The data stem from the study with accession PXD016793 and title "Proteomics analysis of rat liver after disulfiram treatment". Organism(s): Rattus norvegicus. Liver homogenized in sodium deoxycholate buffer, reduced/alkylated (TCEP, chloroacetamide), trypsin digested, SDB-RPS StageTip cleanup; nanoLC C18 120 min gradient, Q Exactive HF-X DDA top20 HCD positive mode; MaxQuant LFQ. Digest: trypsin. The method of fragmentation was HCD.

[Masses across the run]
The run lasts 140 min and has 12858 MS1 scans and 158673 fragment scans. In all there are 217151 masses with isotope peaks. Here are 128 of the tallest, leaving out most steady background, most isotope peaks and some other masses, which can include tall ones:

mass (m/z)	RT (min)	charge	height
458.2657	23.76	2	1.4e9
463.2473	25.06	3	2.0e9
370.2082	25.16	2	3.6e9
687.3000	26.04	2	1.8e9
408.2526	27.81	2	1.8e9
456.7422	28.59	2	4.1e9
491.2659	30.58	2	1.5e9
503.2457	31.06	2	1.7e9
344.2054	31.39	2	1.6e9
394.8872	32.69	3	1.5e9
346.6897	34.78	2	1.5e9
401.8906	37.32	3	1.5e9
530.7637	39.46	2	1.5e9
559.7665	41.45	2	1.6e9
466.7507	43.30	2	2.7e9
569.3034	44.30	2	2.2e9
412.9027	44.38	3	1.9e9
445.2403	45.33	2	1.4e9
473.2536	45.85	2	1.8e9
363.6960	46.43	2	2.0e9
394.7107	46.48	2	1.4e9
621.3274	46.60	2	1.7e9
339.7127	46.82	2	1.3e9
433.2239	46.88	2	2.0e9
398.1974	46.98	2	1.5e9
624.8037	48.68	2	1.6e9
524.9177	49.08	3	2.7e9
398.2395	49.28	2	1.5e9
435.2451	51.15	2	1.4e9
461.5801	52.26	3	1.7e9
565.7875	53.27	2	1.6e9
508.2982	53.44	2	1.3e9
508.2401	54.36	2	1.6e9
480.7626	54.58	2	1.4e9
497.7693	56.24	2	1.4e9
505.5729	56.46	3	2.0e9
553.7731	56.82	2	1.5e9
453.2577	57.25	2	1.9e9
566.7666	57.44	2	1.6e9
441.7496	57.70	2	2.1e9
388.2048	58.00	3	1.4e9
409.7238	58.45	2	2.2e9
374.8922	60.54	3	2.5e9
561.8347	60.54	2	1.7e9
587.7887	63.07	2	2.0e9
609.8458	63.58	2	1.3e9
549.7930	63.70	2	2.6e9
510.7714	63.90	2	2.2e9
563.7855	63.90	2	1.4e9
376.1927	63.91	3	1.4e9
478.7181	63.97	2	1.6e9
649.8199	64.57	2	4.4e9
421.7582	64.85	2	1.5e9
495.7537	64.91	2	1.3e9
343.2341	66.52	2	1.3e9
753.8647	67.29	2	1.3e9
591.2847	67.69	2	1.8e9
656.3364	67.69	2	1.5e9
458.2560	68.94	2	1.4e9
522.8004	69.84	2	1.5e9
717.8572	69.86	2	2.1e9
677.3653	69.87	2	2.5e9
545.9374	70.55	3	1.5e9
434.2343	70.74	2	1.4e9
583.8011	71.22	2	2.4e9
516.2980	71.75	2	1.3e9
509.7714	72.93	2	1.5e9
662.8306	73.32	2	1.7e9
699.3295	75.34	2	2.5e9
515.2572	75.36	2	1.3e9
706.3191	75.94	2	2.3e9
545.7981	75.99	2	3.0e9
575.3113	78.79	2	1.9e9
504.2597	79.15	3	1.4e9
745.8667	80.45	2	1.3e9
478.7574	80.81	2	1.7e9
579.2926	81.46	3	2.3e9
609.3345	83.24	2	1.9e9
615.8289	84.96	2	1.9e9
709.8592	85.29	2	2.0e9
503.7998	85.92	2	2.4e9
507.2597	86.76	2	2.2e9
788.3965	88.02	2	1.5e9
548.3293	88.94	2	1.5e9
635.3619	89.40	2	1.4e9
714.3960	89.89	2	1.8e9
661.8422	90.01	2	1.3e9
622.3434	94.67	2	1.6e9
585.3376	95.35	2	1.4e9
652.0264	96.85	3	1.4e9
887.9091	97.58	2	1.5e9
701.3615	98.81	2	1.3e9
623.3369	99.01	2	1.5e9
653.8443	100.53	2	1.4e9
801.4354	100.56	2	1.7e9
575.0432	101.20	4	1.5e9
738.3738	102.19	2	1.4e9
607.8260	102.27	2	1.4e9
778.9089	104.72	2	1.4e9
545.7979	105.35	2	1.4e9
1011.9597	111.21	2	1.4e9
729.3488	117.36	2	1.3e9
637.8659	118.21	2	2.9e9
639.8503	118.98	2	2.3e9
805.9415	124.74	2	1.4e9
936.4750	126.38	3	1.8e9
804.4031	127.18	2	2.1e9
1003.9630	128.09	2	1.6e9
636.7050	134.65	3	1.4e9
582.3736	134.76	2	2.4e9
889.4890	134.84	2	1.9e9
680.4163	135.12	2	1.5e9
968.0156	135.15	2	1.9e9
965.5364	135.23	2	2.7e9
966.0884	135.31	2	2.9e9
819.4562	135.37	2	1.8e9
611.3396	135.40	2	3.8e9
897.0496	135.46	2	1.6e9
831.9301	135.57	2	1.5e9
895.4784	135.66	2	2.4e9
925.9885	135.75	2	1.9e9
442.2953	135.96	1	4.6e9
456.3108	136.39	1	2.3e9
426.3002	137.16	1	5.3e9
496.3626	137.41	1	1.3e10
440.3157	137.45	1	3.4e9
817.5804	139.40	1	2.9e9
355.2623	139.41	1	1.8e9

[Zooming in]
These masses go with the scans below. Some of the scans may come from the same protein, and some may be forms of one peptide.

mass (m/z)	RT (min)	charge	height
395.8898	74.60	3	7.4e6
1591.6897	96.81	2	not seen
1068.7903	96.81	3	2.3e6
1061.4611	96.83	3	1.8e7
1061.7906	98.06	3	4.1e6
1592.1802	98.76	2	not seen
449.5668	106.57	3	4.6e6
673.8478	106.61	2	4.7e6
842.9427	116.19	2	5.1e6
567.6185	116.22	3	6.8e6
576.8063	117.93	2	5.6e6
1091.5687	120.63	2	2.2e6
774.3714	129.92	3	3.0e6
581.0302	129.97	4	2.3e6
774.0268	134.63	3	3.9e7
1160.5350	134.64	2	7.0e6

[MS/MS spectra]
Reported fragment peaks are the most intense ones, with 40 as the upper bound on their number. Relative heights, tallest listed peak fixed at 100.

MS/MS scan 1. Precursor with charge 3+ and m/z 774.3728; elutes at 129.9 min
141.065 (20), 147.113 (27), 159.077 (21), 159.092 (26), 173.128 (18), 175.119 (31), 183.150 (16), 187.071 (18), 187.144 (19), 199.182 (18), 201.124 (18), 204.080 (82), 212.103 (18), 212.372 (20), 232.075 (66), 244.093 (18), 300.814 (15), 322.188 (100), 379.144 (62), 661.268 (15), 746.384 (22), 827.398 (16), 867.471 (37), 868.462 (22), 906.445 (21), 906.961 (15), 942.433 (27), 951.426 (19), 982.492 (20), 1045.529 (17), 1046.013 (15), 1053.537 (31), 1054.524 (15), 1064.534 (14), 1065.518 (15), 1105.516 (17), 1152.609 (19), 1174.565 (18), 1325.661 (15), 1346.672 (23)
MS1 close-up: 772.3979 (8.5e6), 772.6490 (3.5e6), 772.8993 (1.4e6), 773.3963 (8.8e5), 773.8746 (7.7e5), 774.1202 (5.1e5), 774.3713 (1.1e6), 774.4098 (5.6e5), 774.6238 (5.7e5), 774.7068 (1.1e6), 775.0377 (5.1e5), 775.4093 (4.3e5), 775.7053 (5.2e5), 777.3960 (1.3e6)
Interpretation: C(cam)AFMGSLAHGHVADFLVADFR [probable, 90%]
Fragment matches: y1 (175.119) | y2 (322.188) | y7 (867.471) | y8 (982.492) | y9 (1053.537) | y10 (1152.609) | y12 (1346.672) | y19^2 (1045.529) | b2 (232.075) | b3 (379.144) | a2 (204.080) | internal AD-CO (159.077) | internal SL-CO (173.128) | internal AD (187.071) | internal SL (201.124)

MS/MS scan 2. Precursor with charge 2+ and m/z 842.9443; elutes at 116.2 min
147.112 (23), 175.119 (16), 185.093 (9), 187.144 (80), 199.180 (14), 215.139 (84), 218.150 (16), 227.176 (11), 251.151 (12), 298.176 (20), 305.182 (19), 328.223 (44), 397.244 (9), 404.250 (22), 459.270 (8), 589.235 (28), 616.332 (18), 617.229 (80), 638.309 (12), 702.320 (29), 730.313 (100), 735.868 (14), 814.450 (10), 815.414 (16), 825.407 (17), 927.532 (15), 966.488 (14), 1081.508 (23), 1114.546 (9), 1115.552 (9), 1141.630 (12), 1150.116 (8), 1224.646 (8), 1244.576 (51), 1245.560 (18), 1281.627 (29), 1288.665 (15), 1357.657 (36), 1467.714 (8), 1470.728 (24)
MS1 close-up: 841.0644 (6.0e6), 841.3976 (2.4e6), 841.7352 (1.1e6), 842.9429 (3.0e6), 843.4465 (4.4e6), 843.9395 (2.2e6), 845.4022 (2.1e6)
Interpretation: TIILYDTNLPDVSAK with a sodium ion in place of a proton (+21.982 Da) (unlocalised) [probable, 90%]
Fragment matches: y1 (147.112) | y2 (218.150) | y3 (305.182) | y4 (404.250) | y6 (616.332) | y10 (1081.508) | y11 (1244.576) | y12 (1357.657) | y13 (1470.728) | y13^2 (735.868) | b2 (215.139) | b3 (328.223) | b11 (1281.627) | b13 (1467.714) | a2 (187.144) | internal II-CO (199.180) | internal II (227.176)

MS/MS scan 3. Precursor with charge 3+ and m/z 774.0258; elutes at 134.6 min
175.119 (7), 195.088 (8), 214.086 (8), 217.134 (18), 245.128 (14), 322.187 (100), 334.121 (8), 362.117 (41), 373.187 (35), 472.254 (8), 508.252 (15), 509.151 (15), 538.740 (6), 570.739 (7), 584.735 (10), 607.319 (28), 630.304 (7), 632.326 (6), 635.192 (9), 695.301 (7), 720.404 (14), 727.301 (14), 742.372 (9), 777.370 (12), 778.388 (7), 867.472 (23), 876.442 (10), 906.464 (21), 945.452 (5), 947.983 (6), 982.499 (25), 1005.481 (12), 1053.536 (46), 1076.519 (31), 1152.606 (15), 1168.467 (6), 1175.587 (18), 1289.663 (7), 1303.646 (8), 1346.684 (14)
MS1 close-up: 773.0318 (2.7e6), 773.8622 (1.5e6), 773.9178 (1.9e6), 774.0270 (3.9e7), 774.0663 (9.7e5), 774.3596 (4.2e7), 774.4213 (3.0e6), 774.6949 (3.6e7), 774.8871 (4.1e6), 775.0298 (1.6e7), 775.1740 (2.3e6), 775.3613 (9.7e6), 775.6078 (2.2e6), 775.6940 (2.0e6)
Relative to scan 1, the neutral mass is about 1.04 Da lighter. Recurring here: that scan's y1, y2, y7, y8, y9, y10 and y12.
Interpretation: C(pyrocam)AFM(ox)GSLAHGHVADFLVADFR [likely, 70%]; else something unlisted [unlikely, 30%]
Fragment matches: y1 (175.119) | y2 (322.187) | y4 (508.252) | y5 (607.319) | y6 (720.404) | y7 (867.472) | y8 (982.499) | y9 (1053.536) | y10 (1152.606) | y11 (1289.663) | y12 (1346.684) | y13^2 (742.372) | y17^2 (906.464) | b3 (362.117) | b4 (509.151) | b11 (1168.467) | b11^2 (584.735) | b14^2 (727.301) | b6-H2O (635.192) | a3 (334.121) | internal HG (195.088)

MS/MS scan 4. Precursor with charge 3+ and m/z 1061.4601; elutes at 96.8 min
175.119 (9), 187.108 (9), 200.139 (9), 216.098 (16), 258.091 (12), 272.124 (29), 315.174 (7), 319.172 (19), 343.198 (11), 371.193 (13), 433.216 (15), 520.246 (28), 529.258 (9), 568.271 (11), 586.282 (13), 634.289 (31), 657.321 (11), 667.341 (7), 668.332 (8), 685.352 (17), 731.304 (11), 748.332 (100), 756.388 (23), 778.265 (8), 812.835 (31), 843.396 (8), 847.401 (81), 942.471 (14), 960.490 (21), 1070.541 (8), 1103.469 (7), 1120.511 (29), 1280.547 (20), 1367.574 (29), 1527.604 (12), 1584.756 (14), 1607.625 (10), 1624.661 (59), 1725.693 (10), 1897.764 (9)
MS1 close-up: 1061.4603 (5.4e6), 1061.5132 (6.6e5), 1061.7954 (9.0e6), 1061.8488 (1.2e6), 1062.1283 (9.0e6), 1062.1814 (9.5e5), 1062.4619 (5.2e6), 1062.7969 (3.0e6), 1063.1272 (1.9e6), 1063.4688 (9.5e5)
Interpretation: GVDVSQVAWQSQGDTPC(cam)SC(cam)C(cam)IVNNSNGSR [confident, 99%]
Fragment matches: y1 (175.119) | y3 (319.172) | y4 (433.216) | y5 (520.246) | y6 (634.289) | y7 (748.332) | y8 (847.401) | y9 (960.490) | y10 (1120.511) | y11 (1280.547) | y12 (1367.574) | y13 (1527.604) | y14 (1624.661) | y14^2 (812.835) | y15 (1725.693) | y17 (1897.764) | b3 (272.124) | b4 (371.193) | b6 (586.282) | b7 (685.352) | b8 (756.388) | b9 (942.471) | y7-NH3 (731.304) | y14-NH3 (1607.625) | b6-H2O (568.271) | b7-H2O (667.341) | a4 (343.198) | internal VS (187.108) | internal SQ (216.098) | internal PC(cam) (258.091) | internal PC(cam)SC(cam)C(cam)I (778.265)

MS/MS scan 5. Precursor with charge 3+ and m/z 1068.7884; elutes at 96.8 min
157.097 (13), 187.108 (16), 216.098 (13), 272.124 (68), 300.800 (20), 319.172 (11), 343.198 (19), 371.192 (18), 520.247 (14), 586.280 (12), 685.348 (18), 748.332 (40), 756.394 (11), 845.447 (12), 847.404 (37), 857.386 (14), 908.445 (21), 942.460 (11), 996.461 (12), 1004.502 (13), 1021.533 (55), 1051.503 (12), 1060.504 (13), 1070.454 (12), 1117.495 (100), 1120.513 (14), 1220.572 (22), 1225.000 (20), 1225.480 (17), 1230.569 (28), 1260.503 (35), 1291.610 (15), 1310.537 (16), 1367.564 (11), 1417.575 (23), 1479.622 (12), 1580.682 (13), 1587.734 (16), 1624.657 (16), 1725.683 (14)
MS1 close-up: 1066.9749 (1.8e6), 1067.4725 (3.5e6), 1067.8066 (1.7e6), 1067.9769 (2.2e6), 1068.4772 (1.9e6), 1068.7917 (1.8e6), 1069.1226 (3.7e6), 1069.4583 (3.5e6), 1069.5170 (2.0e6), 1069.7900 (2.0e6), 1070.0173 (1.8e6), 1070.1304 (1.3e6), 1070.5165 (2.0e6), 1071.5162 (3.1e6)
Against scan 4, this peptide measures about 21.98 Da heavier. Shared peaks include scan 4's y3, y5, y7, y8, y10, y12, y14 and y15.
Interpretation: GVDVSQVAWQSQGDTPC(cam)SC(cam)C(cam)IVNNSNGSR, carrying a sodium ion in place of a proton (+21.982 Da) at an undetermined site [probable, 90%]
Fragment matches: y3 (319.172) | y5 (520.247) | y7 (748.332) | y8 (847.404) | y10 (1120.513) | y12 (1367.564) | y14 (1624.657) | y15 (1725.683) | y21^2 (1225.000) | y22^2 (1260.503) | y25^2 (1417.575) | b2 (157.097) | b3 (272.124) | b4 (371.192) | b6 (586.280) | b7 (685.348) | b8 (756.394) | b9 (942.460) | b14 (1479.622) | b15 (1580.682) | a4 (343.198) | internal VS (187.108) | internal SQ (216.098)

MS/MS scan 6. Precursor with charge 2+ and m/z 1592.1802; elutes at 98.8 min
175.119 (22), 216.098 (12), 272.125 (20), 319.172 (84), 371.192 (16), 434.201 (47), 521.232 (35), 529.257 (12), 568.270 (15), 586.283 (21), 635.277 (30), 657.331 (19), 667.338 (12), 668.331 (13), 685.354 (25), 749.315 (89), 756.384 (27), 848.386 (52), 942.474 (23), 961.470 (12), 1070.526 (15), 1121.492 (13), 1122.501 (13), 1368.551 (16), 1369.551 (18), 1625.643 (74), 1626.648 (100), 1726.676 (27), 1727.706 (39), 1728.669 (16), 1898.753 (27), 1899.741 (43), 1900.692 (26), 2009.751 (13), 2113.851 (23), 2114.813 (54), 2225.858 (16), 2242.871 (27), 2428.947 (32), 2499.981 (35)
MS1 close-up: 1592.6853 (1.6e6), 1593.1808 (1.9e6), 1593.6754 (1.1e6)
Relative to scan 4, this peptide measures about 0.99 Da heavier. The peaks in common include that scan's b3, b4, b6, b7, b8, b9, y1 and y3. Moved by the same mass: scan 4's y4 to 434.201, y5 to 521.232, y6 to 635.277, y7 to 749.315, y8 to 848.386.
Interpretation: GVDVSQVAWQSQGDTPC(cam)SC(cam)C(cam)IVNNSN(deam)GSR [confident, 99%]
Fragment matches: y1 (175.119) | y3 (319.172) | y4 (434.201) | y5 (521.232) | y6 (635.277) | y7 (749.315) | y8 (848.386) | y9 (961.470) | y10 (1121.492) | y12 (1368.551) | y14 (1625.643) | y15 (1726.676) | y17 (1898.753) | y19 (2113.851) | b3 (272.125) | b4 (371.192) | b6 (586.283) | b7 (685.354) | b8 (756.384) | b9 (942.474) | b10 (1070.526) | y18-NH3 (2009.751) | b6-H2O (568.270) | b7-H2O (667.338) | b7-NH3 (668.331) | internal SQ (216.098) | y10+i (1122.501) | y12+i (1369.551) | y14+i (1626.648) | y17+i (1899.741)

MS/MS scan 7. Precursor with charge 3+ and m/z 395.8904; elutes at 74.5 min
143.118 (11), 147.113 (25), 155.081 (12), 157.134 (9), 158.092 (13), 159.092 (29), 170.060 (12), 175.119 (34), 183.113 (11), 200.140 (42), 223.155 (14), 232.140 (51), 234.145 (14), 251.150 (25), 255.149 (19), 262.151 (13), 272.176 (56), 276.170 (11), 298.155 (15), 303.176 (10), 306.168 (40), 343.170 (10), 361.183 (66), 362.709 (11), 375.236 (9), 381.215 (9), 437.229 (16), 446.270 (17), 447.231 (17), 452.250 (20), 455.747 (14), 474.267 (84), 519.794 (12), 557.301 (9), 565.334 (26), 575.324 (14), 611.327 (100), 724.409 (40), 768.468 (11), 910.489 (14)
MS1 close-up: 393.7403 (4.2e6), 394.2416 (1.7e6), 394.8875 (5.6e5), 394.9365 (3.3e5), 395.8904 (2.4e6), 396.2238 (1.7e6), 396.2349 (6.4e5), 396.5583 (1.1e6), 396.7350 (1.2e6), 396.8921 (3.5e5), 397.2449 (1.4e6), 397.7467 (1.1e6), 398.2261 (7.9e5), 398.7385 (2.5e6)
Interpretation: FKWIHIEGR [confident, 99%]
Fragment matches: y1 (175.119) | y2 (232.140) | y3 (361.183) | y4 (474.267) | y5 (611.327) | y5^2 (306.168) | y6 (724.409) | y6^2 (362.709) | y7 (910.489) | y7^2 (455.747) | y8^2 (519.794) | b2 (276.170) | y1-NH3 (158.092) | y3-H2O (343.170) | y7-NH3^2 (447.231) | internal IH-CO (223.155) | internal IH (251.150) | internal WIH (437.229) | imm W (159.092)

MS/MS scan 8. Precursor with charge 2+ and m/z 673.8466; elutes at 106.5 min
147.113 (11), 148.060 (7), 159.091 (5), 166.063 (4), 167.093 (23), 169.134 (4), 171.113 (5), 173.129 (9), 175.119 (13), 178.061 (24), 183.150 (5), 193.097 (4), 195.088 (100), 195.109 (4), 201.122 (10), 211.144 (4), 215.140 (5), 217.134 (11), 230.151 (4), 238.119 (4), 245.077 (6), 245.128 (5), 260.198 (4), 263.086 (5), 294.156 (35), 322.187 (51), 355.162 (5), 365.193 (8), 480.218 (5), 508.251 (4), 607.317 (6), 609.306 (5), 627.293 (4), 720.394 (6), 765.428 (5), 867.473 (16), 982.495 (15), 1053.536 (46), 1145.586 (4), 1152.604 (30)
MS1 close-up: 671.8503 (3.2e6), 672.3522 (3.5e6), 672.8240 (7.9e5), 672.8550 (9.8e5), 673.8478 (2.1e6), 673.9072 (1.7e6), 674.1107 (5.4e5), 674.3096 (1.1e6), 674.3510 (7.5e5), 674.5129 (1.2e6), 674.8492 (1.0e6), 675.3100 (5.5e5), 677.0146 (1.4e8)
Compared with scan 1, the neutral mass is about 974.42 Da lighter. Recurring here: that scan's y1, y2, y7, y8, y9 and y10.
Interpretation: GHVADFLVADFR [confident, 99%]
Fragment matches: y1 (175.119) | y2 (322.187) | y4 (508.251) | y5 (607.317) | y7 (867.473) | y8 (982.495) | y9 (1053.536) | y10 (1152.604) | b2 (195.088) | b3 (294.156) | b4 (365.193) | b5 (480.218) | b6 (627.293) | a2 (167.093) | internal VA (171.113)

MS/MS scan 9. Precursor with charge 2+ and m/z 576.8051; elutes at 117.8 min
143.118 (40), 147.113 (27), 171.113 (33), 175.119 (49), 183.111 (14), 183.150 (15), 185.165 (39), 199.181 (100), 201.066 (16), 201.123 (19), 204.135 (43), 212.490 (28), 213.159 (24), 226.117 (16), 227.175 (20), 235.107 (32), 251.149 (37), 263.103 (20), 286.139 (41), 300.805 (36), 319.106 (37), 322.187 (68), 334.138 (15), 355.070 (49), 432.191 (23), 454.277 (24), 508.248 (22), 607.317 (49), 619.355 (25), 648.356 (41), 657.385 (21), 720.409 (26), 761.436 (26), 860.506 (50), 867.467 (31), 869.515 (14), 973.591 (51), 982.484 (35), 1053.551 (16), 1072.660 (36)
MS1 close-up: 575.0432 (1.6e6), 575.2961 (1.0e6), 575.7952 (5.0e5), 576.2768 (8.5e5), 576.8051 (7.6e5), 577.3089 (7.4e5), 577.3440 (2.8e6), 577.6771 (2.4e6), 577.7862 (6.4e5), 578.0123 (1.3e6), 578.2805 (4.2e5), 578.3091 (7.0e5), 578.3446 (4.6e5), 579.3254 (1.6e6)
Compared with scan 8, the neutral mass is about 194.08 Da lighter. Recurring here: that scan's y1, y2, y4, y5, y7, y8 and y9. Shifted by that mass: scan 8's b4 to 171.113 (b2 here), b5 to 286.139 (b3 here).
Interpretation: VADFLVADFR [confident, 99%]
Fragment matches: y1 (175.119) | y2 (322.187) | y4 (508.248) | y5 (607.317) | y6 (720.409) | y7 (867.467) | y8 (982.484) | y9 (1053.551) | b2 (171.113) | b3 (286.139) | a2 (143.118) | internal ADF (334.138)

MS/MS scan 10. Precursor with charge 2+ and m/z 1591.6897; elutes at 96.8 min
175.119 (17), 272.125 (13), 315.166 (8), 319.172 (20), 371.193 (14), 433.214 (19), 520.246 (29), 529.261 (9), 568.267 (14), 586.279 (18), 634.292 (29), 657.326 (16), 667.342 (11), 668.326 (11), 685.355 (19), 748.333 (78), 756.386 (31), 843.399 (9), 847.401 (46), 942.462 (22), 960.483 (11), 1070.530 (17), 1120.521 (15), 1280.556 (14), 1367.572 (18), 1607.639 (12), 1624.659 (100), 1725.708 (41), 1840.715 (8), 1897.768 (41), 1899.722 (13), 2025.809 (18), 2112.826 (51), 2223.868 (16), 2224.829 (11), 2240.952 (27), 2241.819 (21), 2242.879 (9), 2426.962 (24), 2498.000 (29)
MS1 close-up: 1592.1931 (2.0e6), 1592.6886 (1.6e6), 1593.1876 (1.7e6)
Same neutral mass as scan 4, in a different charge state and at about the same time. Recurring here: that scan's y8, y9, y10, y11, y12, y14, y15 and y17.
Interpretation: GVDVSQVAWQSQGDTPC(cam)SC(cam)C(cam)IVNNSNGSR [confident, 99%]
Fragment matches: y1 (175.119) | y3 (319.172) | y4 (433.214) | y5 (520.246) | y6 (634.292) | y7 (748.333) | y8 (847.401) | y9 (960.483) | y10 (1120.521) | y11 (1280.556) | y12 (1367.572) | y14 (1624.659) | y15 (1725.708) | y16 (1840.715) | y17 (1897.768) | y18 (2025.809) | y19 (2112.826) | y20 (2240.952) | y21 (2426.962) | y22 (2498.000) | b3 (272.125) | b4 (371.193) | b6 (586.279) | b7 (685.355) | b8 (756.386) | b9 (942.462) | b10 (1070.530) | y14-NH3 (1607.639) | y20-NH3 (2223.868) | b6-H2O (568.267) | b7-H2O (667.342) | b7-NH3 (668.326) | internal VSQ (315.166)

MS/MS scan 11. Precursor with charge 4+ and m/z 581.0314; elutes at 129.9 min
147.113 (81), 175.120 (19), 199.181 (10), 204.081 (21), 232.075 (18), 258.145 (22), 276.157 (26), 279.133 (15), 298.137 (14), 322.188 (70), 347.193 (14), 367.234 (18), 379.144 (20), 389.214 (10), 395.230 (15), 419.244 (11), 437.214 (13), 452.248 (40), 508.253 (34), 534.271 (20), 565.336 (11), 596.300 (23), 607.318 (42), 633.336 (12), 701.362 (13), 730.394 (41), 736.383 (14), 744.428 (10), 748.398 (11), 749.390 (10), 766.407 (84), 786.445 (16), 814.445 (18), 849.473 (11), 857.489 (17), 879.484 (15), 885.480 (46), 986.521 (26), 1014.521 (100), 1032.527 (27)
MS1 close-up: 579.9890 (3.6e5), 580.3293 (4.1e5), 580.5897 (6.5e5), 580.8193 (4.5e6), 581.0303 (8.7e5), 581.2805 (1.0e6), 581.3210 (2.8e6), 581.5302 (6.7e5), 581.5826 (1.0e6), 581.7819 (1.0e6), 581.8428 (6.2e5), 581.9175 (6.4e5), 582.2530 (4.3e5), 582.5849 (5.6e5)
Same neutral mass as scan 1, at another charge and at about the same time. The peaks in common include scan 1's b2, b3, y1 and y2.
Interpretation: C(cam)AFMGSLAHGHVADFLVADFR [probable, 90%]
Fragment matches: y1 (175.120) | y2 (322.188) | y3 (437.214) | y4 (508.253) | y5 (607.318) | b2 (232.075) | b3 (379.144) | y7-H2O (849.473) | a2 (204.081) | internal GSL (258.145)

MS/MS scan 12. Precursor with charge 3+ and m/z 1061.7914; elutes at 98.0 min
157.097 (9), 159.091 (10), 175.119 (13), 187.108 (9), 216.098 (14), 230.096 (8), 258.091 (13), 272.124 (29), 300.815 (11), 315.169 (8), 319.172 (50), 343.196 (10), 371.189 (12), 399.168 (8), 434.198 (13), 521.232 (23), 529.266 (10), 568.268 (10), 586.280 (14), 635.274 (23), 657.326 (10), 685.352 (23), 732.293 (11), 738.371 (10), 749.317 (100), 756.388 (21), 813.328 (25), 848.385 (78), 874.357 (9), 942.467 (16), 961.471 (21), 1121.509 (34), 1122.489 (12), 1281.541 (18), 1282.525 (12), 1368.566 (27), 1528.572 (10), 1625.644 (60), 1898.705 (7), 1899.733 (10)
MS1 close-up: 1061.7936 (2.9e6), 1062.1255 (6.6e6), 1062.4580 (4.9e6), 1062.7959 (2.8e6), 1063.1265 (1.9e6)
Same neutral mass as scan 6, in a different charge state. Shared peaks include that scan's y5, y6, y7, y8, y9, y10, y12 and y14.
Interpretation: GVDVSQVAWQSQGDTPC(cam)SC(cam)C(cam)IVNNSN(deam)GSR [confident, 99%]
Fragment matches: y1 (175.119) | y3 (319.172) | y4 (434.198) | y5 (521.232) | y6 (635.274) | y7 (749.317) | y8 (848.385) | y9 (961.471) | y10 (1121.509) | y11 (1281.541) | y12 (1368.566) | y14 (1625.644) | y14^2 (813.328) | b2 (157.097) | b3 (272.124) | b4 (371.189) | b6 (586.280) | b7 (685.352) | b8 (756.388) | b9 (942.467) | y7-NH3 (732.293) | b6-H2O (568.268) | b8-H2O (738.371) | a4 (343.196) | internal VS (187.108) | internal SQ (216.098) | internal PC(cam)-CO (230.096) | internal PC(cam) (258.091) | imm W (159.091)

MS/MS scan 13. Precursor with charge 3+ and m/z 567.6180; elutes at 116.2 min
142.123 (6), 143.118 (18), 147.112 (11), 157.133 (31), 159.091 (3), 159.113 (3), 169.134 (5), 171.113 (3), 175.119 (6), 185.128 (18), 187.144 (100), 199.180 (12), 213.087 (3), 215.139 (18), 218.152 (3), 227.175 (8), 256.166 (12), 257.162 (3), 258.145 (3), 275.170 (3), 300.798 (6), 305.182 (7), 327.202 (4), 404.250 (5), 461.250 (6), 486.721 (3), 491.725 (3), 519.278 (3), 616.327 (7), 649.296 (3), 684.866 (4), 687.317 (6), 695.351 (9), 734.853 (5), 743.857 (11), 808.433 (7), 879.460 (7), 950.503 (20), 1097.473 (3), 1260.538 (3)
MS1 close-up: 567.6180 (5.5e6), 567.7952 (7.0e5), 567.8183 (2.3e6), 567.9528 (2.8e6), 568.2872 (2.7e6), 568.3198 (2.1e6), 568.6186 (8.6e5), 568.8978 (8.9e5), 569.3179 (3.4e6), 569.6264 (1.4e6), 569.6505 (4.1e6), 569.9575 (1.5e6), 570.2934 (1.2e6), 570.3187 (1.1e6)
Compared with scan 2, the neutral mass is about 15.96 Da heavier. Recurring here: that scan's b2, y1, y2, y3, y4 and y6. Shifted by that mass, divided by the ion's charge: that scan's y10 to 1097.473, y11 to 1260.538, y13^2 to 743.857.
Interpretation: TIILYDTNLPDVSAK plus a calcium ion in place of two protons (+37.947 Da), site not determined [probable, 90%]
Fragment matches: y1 (147.112) | y2 (218.152) | y3 (305.182) | y4 (404.250) | y5 (519.278) | y6 (616.327) | y10 (1097.473) | y11 (1260.538) | y12^2 (687.317) | y13^2 (743.857) | b2 (215.139) | y13-H2O^2 (734.853) | a2 (187.144) | internal II-CO (199.180) | internal PD (213.087) | internal II (227.175) | internal VSA (258.145)

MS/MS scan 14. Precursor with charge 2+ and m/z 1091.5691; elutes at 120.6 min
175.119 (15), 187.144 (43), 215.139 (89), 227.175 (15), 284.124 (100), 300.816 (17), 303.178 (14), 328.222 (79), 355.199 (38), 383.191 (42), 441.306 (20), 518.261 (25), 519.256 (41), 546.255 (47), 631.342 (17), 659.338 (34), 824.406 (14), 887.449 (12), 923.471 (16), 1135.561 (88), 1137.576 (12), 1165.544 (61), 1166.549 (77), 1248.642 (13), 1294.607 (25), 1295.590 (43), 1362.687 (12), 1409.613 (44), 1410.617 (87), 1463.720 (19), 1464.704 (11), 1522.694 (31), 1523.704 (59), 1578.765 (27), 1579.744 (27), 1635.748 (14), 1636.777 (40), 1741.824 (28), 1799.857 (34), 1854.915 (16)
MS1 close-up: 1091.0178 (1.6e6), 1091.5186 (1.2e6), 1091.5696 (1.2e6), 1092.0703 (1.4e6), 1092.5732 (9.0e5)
Compared with scan 13, this peptide measures about 481.29 Da heavier. Shared peaks include scan 13's b2. Moved by the same mass: scan 13's y10 to 1578.765 (y14 here), y11 to 1741.824 (y15 here).
Interpretation: TIILYDTNLPDVSAKDFEK [confident, 99%]
Fragment matches: y7 (824.406) | y8 (923.471) | y10 (1135.561) | y11 (1248.642) | y12 (1362.687) | y13 (1463.720) | y14 (1578.765) | y15 (1741.824) | y16 (1854.915) | b2 (215.139) | b3 (328.222) | b4 (441.306) | a2 (187.144)

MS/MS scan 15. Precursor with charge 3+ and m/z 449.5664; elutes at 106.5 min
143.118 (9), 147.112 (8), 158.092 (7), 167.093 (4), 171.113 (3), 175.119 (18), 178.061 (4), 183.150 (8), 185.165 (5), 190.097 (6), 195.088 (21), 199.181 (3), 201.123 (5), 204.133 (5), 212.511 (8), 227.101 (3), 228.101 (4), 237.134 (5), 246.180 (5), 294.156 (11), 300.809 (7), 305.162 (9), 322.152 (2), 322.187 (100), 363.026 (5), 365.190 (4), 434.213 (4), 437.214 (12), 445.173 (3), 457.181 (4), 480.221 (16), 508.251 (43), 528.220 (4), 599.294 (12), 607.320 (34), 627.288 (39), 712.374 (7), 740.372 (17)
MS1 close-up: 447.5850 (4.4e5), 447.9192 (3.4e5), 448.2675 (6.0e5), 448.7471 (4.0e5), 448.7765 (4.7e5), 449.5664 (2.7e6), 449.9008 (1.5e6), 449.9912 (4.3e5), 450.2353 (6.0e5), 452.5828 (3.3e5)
The same neutral mass as scan 8, in a different charge state and at about the same time. Recurring here: scan 8's b3, b4, b5, b6, y1, y2, y4 and y5.
Interpretation: GHVADFLVADFR [confident, 99%]
Fragment matches: y1 (175.119) | y2 (322.187) | y3 (437.214) | y4 (508.251) | y5 (607.320) | b2 (195.088) | b3 (294.156) | b4 (365.190) | b5 (480.221) | b6 (627.288) | b7 (740.372) | y1-NH3 (158.092) | y2-NH3 (305.162) | a2 (167.093) | a6 (599.294) | a7 (712.374) | internal VA-CO (143.118) | internal VA (171.113) | internal HV (237.134)

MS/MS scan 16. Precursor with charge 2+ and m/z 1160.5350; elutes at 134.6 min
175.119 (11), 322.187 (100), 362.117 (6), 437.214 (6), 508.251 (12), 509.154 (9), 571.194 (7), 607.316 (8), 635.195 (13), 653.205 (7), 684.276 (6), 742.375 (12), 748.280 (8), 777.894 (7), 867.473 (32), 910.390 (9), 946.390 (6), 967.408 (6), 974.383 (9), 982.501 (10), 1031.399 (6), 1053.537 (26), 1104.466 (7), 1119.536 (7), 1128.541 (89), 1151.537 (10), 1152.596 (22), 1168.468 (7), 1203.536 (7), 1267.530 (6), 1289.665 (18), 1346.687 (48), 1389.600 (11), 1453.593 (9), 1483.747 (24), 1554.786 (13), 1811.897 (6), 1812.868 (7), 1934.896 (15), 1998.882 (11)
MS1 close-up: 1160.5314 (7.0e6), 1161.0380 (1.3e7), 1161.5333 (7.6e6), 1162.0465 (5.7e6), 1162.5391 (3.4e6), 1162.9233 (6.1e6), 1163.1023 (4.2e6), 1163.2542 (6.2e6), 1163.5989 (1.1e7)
Against scan 11, the neutral mass is about 1.04 Da lighter. Shared peaks include that scan's y1, y2, y3, y4 and y5.
Interpretation: C(pyrocam)AFM(ox)GSLAHGHVADFLVADFR [likely, 70%]; else something unlisted [unlikely, 30%]
Fragment matches: y1 (175.119) | y2 (322.187) | y3 (437.214) | y4 (508.251) | y5 (607.316) | y7 (867.473) | y8 (982.501) | y9 (1053.537) | y10 (1152.596) | y11 (1289.665) | y12 (1346.687) | y13 (1483.747) | y13^2 (742.375) | y14 (1554.786) | y14^2 (777.894) | b3 (362.117) | b4 (509.154) | b6 (653.205) | b9 (974.383) | b10 (1031.399) | b11 (1168.468) | b12 (1267.530) | b14 (1453.593) | b19 (1998.882) | b6-H2O (635.195) | b7-H2O (748.280) | b9-CH4SO (910.390) | b10-CH4SO (967.408) | b11-CH4SO (1104.466) | b12-CH4SO (1203.536) | b14-CH4SO (1389.600) | b19-CH4SO (1934.896) | a9 (946.390) | precursor-CH4SO^2 (1128.541) | precursor-H2O^2 (1151.537)

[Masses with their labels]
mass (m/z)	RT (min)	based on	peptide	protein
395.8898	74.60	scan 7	FKWIHIEGR	Khk
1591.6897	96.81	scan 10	GVDVSQVAWQSQGDTPC(cam)SC(cam)C(cam)IVNNSNGSR	Khk
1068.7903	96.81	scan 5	GVDVSQVAWQSQGDTPC(cam)SC(cam)C(cam)IVNNSNGSR, carrying a sodium ion in place of a proton (+21.982 Da) at an undetermined site	Khk
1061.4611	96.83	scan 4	GVDVSQVAWQSQGDTPC(cam)SC(cam)C(cam)IVNNSNGSR	Khk
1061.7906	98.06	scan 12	GVDVSQVAWQSQGDTPC(cam)SC(cam)C(cam)IVNNSN(deam)GSR	Khk
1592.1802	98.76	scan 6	GVDVSQVAWQSQGDTPC(cam)SC(cam)C(cam)IVNNSN(deam)GSR	Khk
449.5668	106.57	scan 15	GHVADFLVADFR	Khk
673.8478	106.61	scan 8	GHVADFLVADFR	Khk
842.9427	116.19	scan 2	TIILYDTNLPDVSAK plus a sodium ion in place of a proton (+21.982 Da), site not determined	Khk
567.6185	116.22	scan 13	TIILYDTNLPDVSAK and a calcium ion in place of two protons (+37.947 Da), position not fixed by the fragments	Khk
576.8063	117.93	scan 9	VADFLVADFR	Khk
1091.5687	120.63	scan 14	TIILYDTNLPDVSAKDFEK	Khk
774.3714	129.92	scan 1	C(cam)AFMGSLAHGHVADFLVADFR	Khk
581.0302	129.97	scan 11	C(cam)AFMGSLAHGHVADFLVADFR	Khk
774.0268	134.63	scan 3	C(pyrocam)AFM(ox)GSLAHGHVADFLVADFR (uncertain)	Khk, if the peptide is right
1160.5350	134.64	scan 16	C(pyrocam)AFM(ox)GSLAHGHVADFLVADFR (uncertain)	Khk, if the peptide is right

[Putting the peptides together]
- Scans 1, 2, 4, 5, 6, 7, 8, 9, 10, 11, 12, 13, 14 and 15: 7 peptides of Ketohexokinase (Khk, Q02974). These scans cover residues 57-77, 80-127 and 133-141 of its 298 residues. Scans 3 and 16 may belong here too.